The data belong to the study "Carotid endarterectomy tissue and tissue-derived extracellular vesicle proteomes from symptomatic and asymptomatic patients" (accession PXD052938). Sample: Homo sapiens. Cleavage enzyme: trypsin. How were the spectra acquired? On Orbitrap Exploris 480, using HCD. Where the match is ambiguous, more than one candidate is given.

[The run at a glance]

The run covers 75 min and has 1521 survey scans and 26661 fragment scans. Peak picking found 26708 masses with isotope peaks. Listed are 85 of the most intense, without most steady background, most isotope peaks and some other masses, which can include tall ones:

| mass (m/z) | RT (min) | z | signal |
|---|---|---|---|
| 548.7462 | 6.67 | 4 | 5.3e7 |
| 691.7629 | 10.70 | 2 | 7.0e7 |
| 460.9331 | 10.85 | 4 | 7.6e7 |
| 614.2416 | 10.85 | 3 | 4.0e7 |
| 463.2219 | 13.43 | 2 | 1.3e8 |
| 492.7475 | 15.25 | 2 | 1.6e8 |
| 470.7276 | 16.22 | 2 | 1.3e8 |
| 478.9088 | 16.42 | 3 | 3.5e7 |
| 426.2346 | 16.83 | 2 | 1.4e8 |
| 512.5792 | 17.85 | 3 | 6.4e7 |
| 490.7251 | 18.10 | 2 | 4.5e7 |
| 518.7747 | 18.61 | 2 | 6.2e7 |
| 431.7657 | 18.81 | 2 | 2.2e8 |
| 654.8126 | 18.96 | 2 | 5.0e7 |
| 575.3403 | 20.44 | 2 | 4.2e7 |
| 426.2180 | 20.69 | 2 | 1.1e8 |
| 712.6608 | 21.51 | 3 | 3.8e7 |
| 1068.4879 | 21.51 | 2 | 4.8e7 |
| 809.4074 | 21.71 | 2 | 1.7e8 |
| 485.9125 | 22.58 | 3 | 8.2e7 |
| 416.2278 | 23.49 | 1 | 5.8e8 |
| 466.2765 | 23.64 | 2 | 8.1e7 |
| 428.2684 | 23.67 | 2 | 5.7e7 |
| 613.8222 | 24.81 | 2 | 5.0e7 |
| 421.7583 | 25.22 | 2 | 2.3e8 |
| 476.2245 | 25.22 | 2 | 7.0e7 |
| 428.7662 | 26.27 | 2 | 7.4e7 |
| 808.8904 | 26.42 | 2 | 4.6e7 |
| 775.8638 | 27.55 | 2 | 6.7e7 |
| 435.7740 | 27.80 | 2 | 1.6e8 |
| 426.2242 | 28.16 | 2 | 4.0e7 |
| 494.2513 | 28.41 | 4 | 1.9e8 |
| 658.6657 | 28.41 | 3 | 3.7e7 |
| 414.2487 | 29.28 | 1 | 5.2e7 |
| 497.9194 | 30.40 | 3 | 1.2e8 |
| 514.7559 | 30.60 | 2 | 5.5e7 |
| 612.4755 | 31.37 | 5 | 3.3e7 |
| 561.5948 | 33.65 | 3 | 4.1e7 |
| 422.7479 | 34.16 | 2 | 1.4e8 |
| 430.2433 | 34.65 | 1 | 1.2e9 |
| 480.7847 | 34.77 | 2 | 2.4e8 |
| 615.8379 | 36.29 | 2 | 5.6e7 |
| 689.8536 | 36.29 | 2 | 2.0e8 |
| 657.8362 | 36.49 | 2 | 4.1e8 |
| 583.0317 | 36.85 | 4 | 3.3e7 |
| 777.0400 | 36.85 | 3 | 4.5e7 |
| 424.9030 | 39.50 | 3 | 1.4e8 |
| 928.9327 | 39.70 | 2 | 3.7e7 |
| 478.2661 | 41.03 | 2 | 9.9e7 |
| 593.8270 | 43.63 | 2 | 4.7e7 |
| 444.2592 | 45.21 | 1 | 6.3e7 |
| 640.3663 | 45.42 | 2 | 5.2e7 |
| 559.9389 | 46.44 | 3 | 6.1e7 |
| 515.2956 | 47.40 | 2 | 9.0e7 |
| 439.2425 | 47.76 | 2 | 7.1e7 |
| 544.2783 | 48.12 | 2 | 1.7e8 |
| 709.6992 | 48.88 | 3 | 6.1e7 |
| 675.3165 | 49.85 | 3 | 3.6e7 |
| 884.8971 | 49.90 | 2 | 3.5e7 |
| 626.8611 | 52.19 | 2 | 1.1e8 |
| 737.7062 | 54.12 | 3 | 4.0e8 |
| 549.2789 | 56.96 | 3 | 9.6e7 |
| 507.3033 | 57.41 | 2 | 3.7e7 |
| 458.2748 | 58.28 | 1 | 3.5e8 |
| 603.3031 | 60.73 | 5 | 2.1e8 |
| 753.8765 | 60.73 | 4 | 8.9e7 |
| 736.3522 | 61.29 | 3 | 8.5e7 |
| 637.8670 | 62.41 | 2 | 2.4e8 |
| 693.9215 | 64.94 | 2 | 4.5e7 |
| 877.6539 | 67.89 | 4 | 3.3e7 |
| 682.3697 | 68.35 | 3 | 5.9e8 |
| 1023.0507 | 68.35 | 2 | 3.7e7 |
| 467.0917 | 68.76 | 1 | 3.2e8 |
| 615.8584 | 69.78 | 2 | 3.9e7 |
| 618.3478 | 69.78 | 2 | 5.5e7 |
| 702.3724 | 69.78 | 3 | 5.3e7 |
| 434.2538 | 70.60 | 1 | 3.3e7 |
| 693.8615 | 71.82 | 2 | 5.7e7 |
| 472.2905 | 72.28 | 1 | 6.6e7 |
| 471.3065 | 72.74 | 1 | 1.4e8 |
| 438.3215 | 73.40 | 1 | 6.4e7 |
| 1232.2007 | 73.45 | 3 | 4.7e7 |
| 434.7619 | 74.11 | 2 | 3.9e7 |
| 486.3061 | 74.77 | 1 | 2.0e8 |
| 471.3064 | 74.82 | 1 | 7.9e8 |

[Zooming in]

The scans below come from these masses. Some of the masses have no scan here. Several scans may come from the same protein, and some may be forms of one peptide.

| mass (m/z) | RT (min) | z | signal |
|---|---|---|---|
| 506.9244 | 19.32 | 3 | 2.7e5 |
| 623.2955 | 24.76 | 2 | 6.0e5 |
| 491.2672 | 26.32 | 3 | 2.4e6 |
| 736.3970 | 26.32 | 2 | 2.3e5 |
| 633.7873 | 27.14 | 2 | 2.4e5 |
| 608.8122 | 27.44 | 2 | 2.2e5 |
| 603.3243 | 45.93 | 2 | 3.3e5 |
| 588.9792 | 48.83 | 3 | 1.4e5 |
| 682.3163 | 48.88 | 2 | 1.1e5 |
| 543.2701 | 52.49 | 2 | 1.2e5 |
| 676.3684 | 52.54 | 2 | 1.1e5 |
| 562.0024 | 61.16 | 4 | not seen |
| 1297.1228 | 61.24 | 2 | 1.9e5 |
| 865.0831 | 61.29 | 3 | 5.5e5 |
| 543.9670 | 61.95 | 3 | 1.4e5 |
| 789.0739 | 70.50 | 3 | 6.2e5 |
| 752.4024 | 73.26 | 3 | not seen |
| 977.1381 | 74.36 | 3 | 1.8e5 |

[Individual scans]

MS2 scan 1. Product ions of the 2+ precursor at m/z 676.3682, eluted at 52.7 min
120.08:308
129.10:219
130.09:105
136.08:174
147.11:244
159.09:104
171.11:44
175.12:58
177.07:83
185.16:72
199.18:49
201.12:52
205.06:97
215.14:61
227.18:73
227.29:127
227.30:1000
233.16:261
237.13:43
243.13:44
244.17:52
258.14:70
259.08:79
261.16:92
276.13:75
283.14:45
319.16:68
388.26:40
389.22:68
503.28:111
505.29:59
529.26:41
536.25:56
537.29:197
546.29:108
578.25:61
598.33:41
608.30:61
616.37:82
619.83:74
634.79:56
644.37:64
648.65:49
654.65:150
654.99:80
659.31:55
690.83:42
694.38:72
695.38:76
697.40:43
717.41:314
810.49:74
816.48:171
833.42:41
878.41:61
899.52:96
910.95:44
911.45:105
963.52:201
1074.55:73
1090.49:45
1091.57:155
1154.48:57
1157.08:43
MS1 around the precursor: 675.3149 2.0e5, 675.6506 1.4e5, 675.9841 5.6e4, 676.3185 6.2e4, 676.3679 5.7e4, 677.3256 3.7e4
Assigned peaks: y1 +K (147.11), y3 +QL (388.26), y4 +D (503.28), y5 +I (616.37), y6 +T (717.41), y7 +V (816.48), y8 +M(ox) (963.52), y9 +Q (1091.57), y9^2+ (546.29), y10^2+ +F (619.83), b2 +LF (261.16), b3 +Q (389.22), b4 +M(ox) (536.25), y1-18 (129.10), y1-17 (130.09), y8-64 (899.52), y9-17 (1074.55), y9-18^2+ (537.29), a2 (233.16), parent-64^2+ (644.37), Imm-F (120.08)
Likeliest peptide: LFQM(ox)VTIDQLK - confident, 99%

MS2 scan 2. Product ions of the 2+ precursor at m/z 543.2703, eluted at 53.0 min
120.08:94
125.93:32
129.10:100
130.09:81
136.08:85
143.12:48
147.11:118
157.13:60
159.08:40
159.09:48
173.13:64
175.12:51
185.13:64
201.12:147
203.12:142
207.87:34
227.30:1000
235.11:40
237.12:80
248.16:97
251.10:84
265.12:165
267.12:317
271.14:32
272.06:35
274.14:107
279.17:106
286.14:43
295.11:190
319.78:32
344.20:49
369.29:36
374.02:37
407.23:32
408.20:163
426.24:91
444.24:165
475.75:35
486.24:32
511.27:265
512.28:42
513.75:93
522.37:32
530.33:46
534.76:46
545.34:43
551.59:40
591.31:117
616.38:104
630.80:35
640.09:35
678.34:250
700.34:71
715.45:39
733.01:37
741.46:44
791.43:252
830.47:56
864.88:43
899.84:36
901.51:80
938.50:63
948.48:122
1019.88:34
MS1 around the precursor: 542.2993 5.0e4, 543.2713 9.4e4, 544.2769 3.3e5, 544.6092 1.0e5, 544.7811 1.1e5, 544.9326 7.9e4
Assigned peaks: y1 +K (147.11), y6 (678.34), y7 +I (791.43), y8 +F (938.50), b2 +M(ox)F (295.11), b3 +I (408.20), y1-18 (129.10), y1-17 (130.09), b3-64 (344.20), a2 (267.12), parent-64^2+ (511.27), parent-17^2+ (534.76), Imm-F (120.08), Imm-Y (136.08)
Likeliest peptide: M(ox)FIAAPYEK - confident, 98%

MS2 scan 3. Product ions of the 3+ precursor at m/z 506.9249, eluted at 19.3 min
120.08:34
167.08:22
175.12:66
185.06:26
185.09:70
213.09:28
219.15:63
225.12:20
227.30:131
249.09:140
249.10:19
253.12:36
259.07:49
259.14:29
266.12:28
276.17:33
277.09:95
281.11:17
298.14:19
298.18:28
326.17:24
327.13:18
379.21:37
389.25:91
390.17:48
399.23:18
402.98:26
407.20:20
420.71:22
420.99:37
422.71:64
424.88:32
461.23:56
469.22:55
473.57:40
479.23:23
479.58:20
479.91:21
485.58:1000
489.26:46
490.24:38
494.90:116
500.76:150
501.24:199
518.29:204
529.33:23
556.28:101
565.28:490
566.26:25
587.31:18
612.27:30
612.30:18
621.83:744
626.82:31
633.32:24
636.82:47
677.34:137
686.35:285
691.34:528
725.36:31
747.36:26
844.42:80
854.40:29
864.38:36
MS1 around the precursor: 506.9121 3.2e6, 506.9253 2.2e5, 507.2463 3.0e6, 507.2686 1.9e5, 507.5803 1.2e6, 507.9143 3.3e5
Assigned peaks: none made
Likeliest peptide: none found

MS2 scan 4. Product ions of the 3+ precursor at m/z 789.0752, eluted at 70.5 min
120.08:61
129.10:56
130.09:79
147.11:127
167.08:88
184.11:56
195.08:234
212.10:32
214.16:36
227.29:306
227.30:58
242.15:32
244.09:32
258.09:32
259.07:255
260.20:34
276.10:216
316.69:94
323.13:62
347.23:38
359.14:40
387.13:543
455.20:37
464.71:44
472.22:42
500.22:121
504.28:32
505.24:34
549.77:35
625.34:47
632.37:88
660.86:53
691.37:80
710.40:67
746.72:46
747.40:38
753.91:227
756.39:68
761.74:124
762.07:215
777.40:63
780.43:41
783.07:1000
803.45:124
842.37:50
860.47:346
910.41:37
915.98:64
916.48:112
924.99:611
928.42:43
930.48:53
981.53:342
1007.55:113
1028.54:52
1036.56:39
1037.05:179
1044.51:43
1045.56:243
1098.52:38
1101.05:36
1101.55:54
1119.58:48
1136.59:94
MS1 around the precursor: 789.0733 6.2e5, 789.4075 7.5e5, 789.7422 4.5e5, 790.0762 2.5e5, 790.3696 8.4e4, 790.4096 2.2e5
Assigned peaks: y1 +K (147.11), y2 +I (260.20), y3 +S (347.23), y5 +RE (632.37), y5^2+ (316.69), y6 +D (747.40), y8 +FL (1007.55), y8^2+ (504.28), y9 +E (1136.59), y10^2+ +L (625.34), y11^2+ +A (660.86), y12^2+ +V (710.40), y13^2+ +S (753.91), y14^2+ +V (803.45), y16^2+ +EN (924.99), y17^2+ +L (981.53), y18^2+ +Q (1045.56), b2 +QM(ox) (276.10), y1-18 (129.10), y1-17 (130.09), y16-18^2+ (915.98), y16-17^2+ (916.48), y18-18^2+ (1036.56), y18-17^2+ (1037.05), b2-64 (212.10), b2-18 (258.09), b2-17 (259.07), b3-17 (387.13), b4-17 (500.22), b7-17 (842.37), b8-18 (928.42), b10-18 (1098.52), b18-18^2+ (1044.51), b19-18^2+ (1101.05), parent-18^3+ (783.07), internal QL-28 (214.16), internal QL (242.15), internal EN (244.09), Imm-F (120.08), b19-18^2+ iso1 (1101.55)
Likeliest peptide: QM(ox)QLENVSVALEFLDRESIK - confident, 99%

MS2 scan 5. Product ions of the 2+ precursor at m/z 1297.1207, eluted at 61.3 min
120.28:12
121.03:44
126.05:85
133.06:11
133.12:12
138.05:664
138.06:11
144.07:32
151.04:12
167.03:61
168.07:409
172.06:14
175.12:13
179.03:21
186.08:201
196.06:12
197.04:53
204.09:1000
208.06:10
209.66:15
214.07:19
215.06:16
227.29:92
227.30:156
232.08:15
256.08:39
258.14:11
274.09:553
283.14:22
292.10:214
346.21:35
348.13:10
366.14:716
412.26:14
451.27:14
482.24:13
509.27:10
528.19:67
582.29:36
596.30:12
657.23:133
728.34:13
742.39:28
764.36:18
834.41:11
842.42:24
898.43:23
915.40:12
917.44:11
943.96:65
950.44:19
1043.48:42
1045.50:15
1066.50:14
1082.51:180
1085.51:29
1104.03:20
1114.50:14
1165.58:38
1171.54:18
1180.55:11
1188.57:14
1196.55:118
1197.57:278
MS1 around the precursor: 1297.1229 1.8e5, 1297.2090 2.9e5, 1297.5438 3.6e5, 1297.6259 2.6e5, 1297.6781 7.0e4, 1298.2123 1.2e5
Assigned peaks: y3 +AQK (346.21), y4 +Y (509.27), y5 +S (596.30), y9 (898.43), y11 +PS (1082.51), y12 +N (1196.55), y23^2+ (1197.57), b5 (482.24), b10 (1114.50), y2-17 (258.14), y23-64^2+ (1165.58), y23-18^2+ (1188.57), b8-17 (764.36), b9-17 (950.44)
Likeliest peptide: QAPGQGLEWM(ox)GIINPSGGSTSYAQK - fairly confident, 90%

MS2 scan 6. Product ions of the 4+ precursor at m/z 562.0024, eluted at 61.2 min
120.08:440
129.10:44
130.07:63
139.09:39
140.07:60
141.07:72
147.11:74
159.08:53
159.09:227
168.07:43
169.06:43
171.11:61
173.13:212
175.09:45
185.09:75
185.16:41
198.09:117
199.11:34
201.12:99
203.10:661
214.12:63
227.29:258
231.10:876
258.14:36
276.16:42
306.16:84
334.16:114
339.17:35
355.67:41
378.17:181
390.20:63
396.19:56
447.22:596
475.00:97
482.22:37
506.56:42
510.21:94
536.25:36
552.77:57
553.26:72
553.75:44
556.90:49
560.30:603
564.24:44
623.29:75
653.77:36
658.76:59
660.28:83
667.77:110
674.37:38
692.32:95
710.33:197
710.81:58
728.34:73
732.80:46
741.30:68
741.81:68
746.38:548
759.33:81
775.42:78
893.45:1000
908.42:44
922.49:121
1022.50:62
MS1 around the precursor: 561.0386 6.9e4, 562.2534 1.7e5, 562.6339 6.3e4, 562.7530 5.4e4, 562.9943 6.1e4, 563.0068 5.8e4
Assigned peaks: none made
Likeliest peptide: unidentified

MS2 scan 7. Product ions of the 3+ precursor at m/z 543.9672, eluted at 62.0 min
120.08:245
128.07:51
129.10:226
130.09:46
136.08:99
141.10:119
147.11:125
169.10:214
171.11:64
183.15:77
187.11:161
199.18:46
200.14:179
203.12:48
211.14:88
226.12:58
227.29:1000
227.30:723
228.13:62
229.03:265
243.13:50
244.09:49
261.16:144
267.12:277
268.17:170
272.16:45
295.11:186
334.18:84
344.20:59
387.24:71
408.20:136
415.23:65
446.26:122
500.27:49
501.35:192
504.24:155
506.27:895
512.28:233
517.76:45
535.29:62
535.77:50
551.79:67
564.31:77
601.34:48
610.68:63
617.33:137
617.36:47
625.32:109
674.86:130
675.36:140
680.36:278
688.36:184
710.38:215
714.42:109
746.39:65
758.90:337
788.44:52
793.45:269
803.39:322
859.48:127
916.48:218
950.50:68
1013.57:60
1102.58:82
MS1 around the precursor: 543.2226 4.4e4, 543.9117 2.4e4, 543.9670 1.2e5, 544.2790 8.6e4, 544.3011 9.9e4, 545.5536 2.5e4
Assigned peaks: y1 +K (147.11), y2 +N (261.16), y4 +NE (504.24), y5 +L (617.33), y6 +A (688.36), y7 +D (803.39), y8 +I (916.48), y9 +K(cm) (1102.58), y9^2+ (551.79), y10^2+ +F (625.32), y11^2+ +V (674.86), y12^2+ +A (710.38), y13^2+ +P (758.90), y13^3+ (506.27), b2 +IP (211.14), b6 (714.42), b9 +IDA (1013.57), y1-18 (129.10), y1-17 (130.09), a2 (183.15), internal PAV (268.17), internal PAVFK(cm) (601.34), Imm-F (120.08), y11^2+ iso1 (675.36)
Likeliest peptide: IPAVFK(cm)IDALNENK - leaning, 75%; else none of these - doubtful, 25%

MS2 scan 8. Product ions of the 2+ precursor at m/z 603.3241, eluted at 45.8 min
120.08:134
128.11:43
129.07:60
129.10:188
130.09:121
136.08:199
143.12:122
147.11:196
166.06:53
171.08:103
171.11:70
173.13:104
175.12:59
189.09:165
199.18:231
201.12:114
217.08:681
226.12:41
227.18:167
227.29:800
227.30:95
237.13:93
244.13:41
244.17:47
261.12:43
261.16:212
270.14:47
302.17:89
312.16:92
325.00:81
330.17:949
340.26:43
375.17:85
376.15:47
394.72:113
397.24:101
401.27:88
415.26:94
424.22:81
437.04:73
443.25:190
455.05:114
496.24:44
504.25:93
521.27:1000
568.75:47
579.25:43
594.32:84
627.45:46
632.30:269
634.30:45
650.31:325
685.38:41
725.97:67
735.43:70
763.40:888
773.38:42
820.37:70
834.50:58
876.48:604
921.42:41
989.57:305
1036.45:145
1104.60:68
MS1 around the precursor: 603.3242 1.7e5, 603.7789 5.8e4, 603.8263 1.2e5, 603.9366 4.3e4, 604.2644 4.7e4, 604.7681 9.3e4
Assigned peaks: y1 +K (147.11), y2 +N (261.16), y3 +Y (424.22), y4 +P (521.27), y5 +E (650.31), y6 +L (763.40), y7 +L (876.48), y8 +L (989.57), y9 +D (1104.60), b2 +TD (217.08), b3 +L (330.17), b4 +L (443.25), b6 +LE (685.38), y1-18 (129.10), y1-17 (130.09), y2-17 (244.13), y4-17 (504.25), y5-18 (632.30), b3-18 (312.16), a2 (189.09), a3 (302.17), a4 (415.26), parent-18^2+ (594.32), internal LL-28 (199.18), internal LL (227.18), internal PY (261.12), internal LLL (340.26), internal PYN (375.17), Imm-Y (136.08)
Likeliest peptide: TDLLLEPYNK - confident, 99%
Further peaks fit a co-eluting peptide: AVDTWSWGER, charge 2, m/z 603.78; its peaks: b2 (171.11), y1 (175.12), y5 (634.30), y6 (820.37), y7 (921.42), y8 (1036.45)

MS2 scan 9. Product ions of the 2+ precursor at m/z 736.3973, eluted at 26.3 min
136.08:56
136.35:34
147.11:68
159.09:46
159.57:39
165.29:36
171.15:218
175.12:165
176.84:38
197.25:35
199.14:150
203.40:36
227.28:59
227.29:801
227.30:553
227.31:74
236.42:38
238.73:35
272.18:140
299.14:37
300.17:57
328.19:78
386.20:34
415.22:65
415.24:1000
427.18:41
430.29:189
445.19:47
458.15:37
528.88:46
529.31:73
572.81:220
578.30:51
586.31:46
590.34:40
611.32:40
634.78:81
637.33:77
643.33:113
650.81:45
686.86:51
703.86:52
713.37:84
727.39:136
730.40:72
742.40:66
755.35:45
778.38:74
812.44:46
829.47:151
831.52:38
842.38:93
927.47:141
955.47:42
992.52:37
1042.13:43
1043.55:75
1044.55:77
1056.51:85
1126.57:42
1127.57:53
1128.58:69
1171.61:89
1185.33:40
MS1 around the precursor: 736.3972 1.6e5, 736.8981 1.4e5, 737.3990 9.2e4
Assigned peaks: y1 +R (175.12), y3 +RV (430.29), y6 +GQD (730.40), y7 +V (829.47), y7^2+ (415.24), y10^2+ +SLD (572.81), y11^2+ +E (637.33), y12^2+ +V (686.86), b2 +VV (199.14), b3 +E (328.19), b4 +S (415.22), b6 +LD (643.33), b7 +V (742.40), y6-17 (713.37), y7-17 (812.44), a2 (171.15), parent-18^2+ (727.39), internal ESLD (445.19)
Likeliest peptide: VVESLDVGQDRVR - confident, 99%

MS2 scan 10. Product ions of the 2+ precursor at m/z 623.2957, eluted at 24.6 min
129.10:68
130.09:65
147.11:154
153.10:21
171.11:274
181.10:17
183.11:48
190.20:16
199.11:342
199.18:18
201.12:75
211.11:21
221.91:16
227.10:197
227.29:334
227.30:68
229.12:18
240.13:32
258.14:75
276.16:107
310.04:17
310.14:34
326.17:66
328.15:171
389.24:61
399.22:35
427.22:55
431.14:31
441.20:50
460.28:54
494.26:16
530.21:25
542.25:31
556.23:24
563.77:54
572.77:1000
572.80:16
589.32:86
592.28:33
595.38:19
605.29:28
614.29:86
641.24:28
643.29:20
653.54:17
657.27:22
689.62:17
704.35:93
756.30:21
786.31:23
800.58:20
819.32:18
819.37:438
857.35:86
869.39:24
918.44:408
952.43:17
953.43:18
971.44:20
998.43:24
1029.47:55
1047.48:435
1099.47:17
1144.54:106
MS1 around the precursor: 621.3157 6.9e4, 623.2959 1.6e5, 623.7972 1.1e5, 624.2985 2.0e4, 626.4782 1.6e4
Assigned peaks: y1 +K (147.11), y2 +E (276.16), y3 +L (389.24), y4 +A (460.28), y5 +E (589.32), y6 +D (704.35), y7 +D (819.37), y8 +V (918.44), y9 +E (1047.48), y10 +P (1144.54), y10^2+ (572.77), b2 +TP (199.11), b3 +E (328.15), b4 +V (427.22), b5 +D (542.25), b6 +D (657.27), b7 +E (786.31), b8 +A (857.35), b10 +LE (1099.47), y1-18 (129.10), y1-17 (130.09), y2-18 (258.14), y9-18 (1029.47), y10-18^2+ (563.77), b2-18 (181.10), b3-18 (310.14), b9-18 (952.43), a2 (171.11), a4 (399.22), parent-18^2+ (614.29), internal EV-28 (201.12), internal EV-18 (211.11), internal PE (227.10), internal EV (229.12), internal PEV (326.17), internal DDEA (431.14), internal PEVD (441.20), internal PEVDD (556.23), b9-18 iso1 (953.43)
Likeliest peptide: TPEVDDEALEK - confident, 99%

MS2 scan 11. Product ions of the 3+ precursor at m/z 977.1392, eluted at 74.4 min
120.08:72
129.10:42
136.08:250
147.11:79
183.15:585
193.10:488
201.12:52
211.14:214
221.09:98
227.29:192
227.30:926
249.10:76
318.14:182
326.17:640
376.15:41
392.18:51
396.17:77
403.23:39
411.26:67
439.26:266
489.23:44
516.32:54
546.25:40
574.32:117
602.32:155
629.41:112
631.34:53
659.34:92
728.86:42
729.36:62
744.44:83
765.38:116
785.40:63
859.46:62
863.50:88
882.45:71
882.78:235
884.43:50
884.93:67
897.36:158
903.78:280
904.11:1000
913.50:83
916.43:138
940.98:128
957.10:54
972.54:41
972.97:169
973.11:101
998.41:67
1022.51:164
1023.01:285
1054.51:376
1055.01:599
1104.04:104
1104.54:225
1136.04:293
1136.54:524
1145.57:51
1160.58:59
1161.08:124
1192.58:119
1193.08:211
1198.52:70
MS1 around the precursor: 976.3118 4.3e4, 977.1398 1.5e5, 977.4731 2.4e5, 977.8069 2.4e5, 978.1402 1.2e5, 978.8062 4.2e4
Assigned peaks: y1 +K (147.11), y4 +RNV (516.32), y5 +L (629.41), y6 +D (744.44), y7 +D (859.46), y8 +L (972.54), y12^2+ (728.86), y13^2+ +L (785.40), y15^2+ +M(ox)D (916.43), y16^2+ +L (972.97), y17^2+ +Y (1054.51), y18^2+ +Y (1136.04), y19^2+ +L (1192.58), y22^3+ +PID (903.78), b2 +GY (221.09), b3 +P (318.14), b5 +ID (546.25), b6 +L (659.34), y1-18 (129.10), y15-64^2+ (884.43), y16-64^2+ (940.98), y17-64^2+ (1022.51), y18-64^2+ (1104.04), y19-64^2+ (1160.58), a2 (193.10), a6 (631.34), internal PID (326.17), internal LM(ox)D (376.15), internal DLY (392.18), internal PIDL (439.26), internal YPID (489.23), internal PIDLY (602.32), internal PIDLYY (765.38), Imm-Y (136.08), y12^2+ iso1 (729.36), y15-64^2+ iso1 (884.93), y17-64^2+ iso1 (1023.01), y17^2+ iso1 (1055.01), y18-64^2+ iso1 (1104.54), y18^2+ iso1 (1136.54), y19-64^2+ iso1 (1161.08), y19^2+ iso1 (1193.08)
Likeliest peptide: GYPIDLYYLM(ox)DLSYSM(ox)LDDLRNVK - confident, 99%

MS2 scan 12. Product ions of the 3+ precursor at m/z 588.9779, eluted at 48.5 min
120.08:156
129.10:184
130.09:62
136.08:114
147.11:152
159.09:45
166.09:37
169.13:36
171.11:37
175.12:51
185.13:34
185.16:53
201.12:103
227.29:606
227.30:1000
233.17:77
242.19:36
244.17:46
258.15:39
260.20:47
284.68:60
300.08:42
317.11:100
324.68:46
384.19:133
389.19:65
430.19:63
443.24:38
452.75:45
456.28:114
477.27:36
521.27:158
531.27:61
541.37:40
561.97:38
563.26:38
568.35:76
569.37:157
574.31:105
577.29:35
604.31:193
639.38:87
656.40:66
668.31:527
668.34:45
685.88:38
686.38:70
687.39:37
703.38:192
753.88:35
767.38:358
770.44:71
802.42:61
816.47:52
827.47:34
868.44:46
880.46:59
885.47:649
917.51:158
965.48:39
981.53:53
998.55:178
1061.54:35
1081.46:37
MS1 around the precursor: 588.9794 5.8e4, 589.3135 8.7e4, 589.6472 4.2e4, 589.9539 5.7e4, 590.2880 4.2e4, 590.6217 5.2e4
Assigned peaks: y1 +K (147.11), y2 +L (260.20), y4 +NM(ox) (521.27), y5 +M(ox) (668.31), y6 +V (767.38), y6^2+ (384.19), y7 +L (880.46), b2 +KL (242.19), b4 +DV (456.28), b5 +L (569.37), b6 +S (656.40), b7 +N (770.44), b8 +D (885.47), b8^2+ (443.24), b9 +L (998.55), y1-18 (129.10), y1-17 (130.09), y5-64 (604.31), y6-64 (703.38), y7-64 (816.47), b8-17 (868.44), b9-17 (981.53), a5 (541.37), internal SND (317.11), internal LSND (430.19)
Likeliest peptide: KLDVLSNDLVM(ox)NM(ox)LK - confident, 99%

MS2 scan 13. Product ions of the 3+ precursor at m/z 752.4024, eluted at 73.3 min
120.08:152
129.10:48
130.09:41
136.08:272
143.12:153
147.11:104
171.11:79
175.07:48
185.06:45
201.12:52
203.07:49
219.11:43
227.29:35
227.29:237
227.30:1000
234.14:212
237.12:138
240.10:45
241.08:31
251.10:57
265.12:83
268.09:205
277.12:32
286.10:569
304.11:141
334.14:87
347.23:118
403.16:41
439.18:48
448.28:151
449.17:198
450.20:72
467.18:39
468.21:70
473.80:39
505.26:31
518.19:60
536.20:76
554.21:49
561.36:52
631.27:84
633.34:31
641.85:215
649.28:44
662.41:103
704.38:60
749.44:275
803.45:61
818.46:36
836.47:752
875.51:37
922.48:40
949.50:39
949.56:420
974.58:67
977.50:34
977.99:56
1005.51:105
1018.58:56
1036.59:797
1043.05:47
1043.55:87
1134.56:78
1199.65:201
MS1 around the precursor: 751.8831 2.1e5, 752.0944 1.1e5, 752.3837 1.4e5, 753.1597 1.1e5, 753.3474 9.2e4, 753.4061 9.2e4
Assigned peaks: y1 +K (147.11), y2 +S (234.14), y3 +L (347.23), y6 +EDI (704.38), y7 +V (803.45), y9 +N(deam)S (1005.51), y10 +E (1134.56), y16^2+ (922.48), y18^2+ +LQ (1043.05), b2 +GL (171.11), b8 (875.51), b9 +V (974.58), y1-18 (129.10), y1-17 (130.09), y17-18^2+ (977.50), y17-17^2+ (977.99), a2 (143.12), Imm-F (120.08), y18^2+ iso1 (1043.55)
Likeliest peptide: GLLQNVHLVFEN(deam)SVEDILSK - fairly confident, 95%

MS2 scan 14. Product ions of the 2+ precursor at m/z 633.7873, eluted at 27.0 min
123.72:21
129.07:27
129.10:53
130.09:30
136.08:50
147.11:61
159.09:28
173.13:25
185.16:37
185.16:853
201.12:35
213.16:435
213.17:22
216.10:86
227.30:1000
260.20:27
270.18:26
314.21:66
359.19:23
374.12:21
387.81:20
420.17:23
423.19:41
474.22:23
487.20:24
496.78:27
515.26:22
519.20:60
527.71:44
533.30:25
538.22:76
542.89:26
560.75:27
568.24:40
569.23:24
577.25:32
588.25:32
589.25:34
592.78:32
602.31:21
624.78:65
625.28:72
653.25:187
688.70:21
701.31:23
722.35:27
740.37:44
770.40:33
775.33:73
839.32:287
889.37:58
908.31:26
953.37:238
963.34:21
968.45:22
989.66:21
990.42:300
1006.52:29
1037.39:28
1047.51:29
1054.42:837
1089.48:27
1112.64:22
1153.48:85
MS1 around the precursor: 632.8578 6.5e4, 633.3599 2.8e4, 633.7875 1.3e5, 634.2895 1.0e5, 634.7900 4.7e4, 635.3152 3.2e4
Assigned peaks: y1 +K (147.11), y3 +M(ox)E (423.19), y4 +D (538.22), y5 +D (653.25), y6 +W (839.32), y6^2+ (420.17), b3 +GLV (270.18), y1-18 (129.10), y1-17 (130.09), y3-64 (359.19), y4-64 (474.22), y5-64 (589.25), y6-64 (775.33), parent-18^2+ (624.78), parent-17^2+ (625.28), Imm-W (159.09)
Likeliest peptide: GLVTGWDDM(ox)EK - leaning, 80%; else LGVTGWDDM(ox)EK - doubtful, 10%
These differ by one swap of neighbours.

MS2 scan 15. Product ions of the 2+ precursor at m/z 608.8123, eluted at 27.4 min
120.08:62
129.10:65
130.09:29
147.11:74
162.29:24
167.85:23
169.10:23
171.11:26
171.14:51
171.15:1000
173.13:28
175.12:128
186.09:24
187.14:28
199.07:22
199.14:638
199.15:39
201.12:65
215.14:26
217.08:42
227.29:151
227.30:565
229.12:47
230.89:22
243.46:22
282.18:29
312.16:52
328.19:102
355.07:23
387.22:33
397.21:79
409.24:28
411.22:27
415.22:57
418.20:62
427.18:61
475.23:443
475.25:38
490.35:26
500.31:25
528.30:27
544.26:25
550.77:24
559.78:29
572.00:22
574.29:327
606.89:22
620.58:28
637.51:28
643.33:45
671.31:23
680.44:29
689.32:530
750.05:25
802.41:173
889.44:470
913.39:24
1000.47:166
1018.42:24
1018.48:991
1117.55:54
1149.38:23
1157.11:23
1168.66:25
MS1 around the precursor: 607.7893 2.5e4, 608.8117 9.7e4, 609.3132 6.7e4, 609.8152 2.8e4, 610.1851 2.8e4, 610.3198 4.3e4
Compared with scan 9, the neutral mass is about 255.17 Da lighter. Recurring here: that scan's b2, b3, b4, b6 and y1. Shifted by that mass: that scan's y6 to 475.23 (y4 here), y7 to 574.29 (y5 here).
Assigned peaks: y1 +R (175.12), y3 +QD (418.20), y4 +G (475.23), y5 +V (574.29), y6 +D (689.32), y7 +L (802.41), y8 +S (889.44), y9 +E (1018.48), y10 +V (1117.55), b2 +VV (199.14), b3 +E (328.19), b4 +S (415.22), b5 +L (528.30), b6 +D (643.33), y6-18 (671.31), y9-18 (1000.47), b4-18 (397.21), a2 (171.15), a4 (387.22), a5 (500.31), internal SL-28 (173.13), internal GQ (186.09), internal ES-18 (199.07), internal SL (201.12), internal ES (217.08), internal VE (229.12)
Likeliest peptide: VVESLDVGQDR - confident, 99%

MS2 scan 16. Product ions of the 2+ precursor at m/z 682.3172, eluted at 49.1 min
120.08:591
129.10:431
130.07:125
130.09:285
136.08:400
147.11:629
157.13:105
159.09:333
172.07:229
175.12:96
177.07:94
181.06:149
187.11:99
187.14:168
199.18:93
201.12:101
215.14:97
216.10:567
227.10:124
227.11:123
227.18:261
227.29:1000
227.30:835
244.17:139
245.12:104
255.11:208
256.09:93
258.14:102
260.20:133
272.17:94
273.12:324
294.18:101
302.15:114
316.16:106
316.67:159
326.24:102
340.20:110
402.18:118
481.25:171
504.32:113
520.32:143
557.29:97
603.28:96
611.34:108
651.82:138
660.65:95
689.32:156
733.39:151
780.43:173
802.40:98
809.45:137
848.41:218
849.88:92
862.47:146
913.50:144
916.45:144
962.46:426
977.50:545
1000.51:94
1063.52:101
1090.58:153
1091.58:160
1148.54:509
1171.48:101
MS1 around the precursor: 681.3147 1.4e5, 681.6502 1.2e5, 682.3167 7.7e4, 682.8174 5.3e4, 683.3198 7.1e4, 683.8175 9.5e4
Assigned peaks: y1 +K (147.11), y2 +F (294.18), y4 +PL (504.32), y6 +DN (733.39), y7 +N(deam) (848.41), y8 +N (962.46), y9 +W (1148.54), b2 +SQ (216.10), b3 +W (402.18), y1-18 (129.10), y1-17 (130.09), Imm-F (120.08), Imm-W (159.09)
Likeliest peptide: SQWNN(deam)DNPLFK - fairly confident, 95%

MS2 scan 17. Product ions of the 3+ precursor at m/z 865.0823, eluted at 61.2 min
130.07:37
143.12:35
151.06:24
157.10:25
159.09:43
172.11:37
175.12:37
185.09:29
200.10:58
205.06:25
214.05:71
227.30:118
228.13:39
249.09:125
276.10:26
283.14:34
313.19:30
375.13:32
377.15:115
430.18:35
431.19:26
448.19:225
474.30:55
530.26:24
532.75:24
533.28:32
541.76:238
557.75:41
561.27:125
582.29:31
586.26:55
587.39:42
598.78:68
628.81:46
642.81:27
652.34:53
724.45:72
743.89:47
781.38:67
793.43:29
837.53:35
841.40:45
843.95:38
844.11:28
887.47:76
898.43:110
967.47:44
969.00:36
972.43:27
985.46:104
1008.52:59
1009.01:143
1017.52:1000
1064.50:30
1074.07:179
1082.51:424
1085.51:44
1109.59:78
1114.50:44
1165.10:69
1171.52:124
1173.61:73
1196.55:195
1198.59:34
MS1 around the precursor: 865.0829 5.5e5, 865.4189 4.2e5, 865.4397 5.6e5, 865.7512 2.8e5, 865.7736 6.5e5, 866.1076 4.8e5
Same neutral mass as scan 5, in a different charge state and at about the same time. Shared peaks include that scan's b10, y9, y11 and y12.
Assigned peaks: y8 (841.40), y9 +G (898.43), y10 +S (985.46), y11 +P (1082.51), y11^2+ (541.76), y12 +N (1196.55), y12^2+ (598.78), b2 +QA (200.10), b7 (652.34), b8 +E (781.38), b9 +W (967.47), b10 +M(ox) (1114.50), b11 +G (1171.52), y11-18 (1064.50), y11-18^2+ (532.75), a2 (172.11), internal PGQ (283.14), internal PGQGLE (582.29), Imm-W (159.09)
Likeliest peptide: QAPGQGLEWM(ox)GIINPSGGSTSYAQK - fairly confident, 90%
Further peaks fit a co-eluting peptide: TM(ox)QALPYSTVGNSNNYLHLSVLR, charge 3, m/z 865.44; its peaks: y1 (175.12), b2 (249.09), b3 (377.15), b4 (448.19), y4 (474.30), b5 (561.27), y5 (587.39), y6 (724.45), y7 (837.53)

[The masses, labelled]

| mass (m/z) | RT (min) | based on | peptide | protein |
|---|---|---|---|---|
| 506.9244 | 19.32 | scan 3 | no label | - |
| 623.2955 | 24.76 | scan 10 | TPEVDDEALEK | LGB of Bos taurus, a contaminant |
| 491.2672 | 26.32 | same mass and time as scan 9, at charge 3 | VVESLDVGQDRVR | COL6A3 |
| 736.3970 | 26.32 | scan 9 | VVESLDVGQDRVR | COL6A3 |
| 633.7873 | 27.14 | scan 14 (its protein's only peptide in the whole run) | GLVTGWDDM(ox)EK (uncertain) | ACTRT1, if the peptide is right (rests on one peptide) |
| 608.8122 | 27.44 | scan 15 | VVESLDVGQDR | COL6A3 |
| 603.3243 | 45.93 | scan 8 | TDLLLEPYNK | MYH9 |
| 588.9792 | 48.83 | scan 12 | KLDVLSNDLVM(ox)NM(ox)LK | FBP1 |
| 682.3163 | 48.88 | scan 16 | SQWNN(deam)DNPLFK | ITGB2 |
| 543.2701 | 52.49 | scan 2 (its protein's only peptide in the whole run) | M(ox)FIAAPYEK | SERPINE1 (rests on one peptide) |
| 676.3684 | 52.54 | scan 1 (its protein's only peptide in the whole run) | LFQM(ox)VTIDQLK | KEL (rests on one peptide) |
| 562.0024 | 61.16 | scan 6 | no label | - |
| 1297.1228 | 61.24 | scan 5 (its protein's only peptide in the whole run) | QAPGQGLEWM(ox)GIINPSGGSTSYAQK | IGHV1-46 (rests on one peptide) |
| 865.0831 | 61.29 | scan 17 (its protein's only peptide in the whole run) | QAPGQGLEWM(ox)GIINPSGGSTSYAQK | IGHV1-46 (rests on one peptide) |
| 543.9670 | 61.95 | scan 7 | IPAVFK(cm)IDALNENK (uncertain) | LGB of Bos taurus, a contaminant, if the peptide is right |
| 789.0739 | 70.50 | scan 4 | QM(ox)QLENVSVALEFLDRESIK | FLNA (or a close relative) |
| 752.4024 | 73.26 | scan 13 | GLLQNVHLVFEN(deam)SVEDILSK | THBS2 |
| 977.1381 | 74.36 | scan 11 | GYPIDLYYLM(ox)DLSYSM(ox)LDDLRNVK | ITGB2 |

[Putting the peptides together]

- Scans 9 and 15: 2 peptides of Collagen alpha-3(VI) chain (COL6A3, P12111). These scans cover residues 1054-1066 of its 3177 residues.
- Scans 11 and 16: 2 peptides of Integrin beta-2 (ITGB2, P05107). These scans cover residues 124-147 and 745-755 of its 769 residues.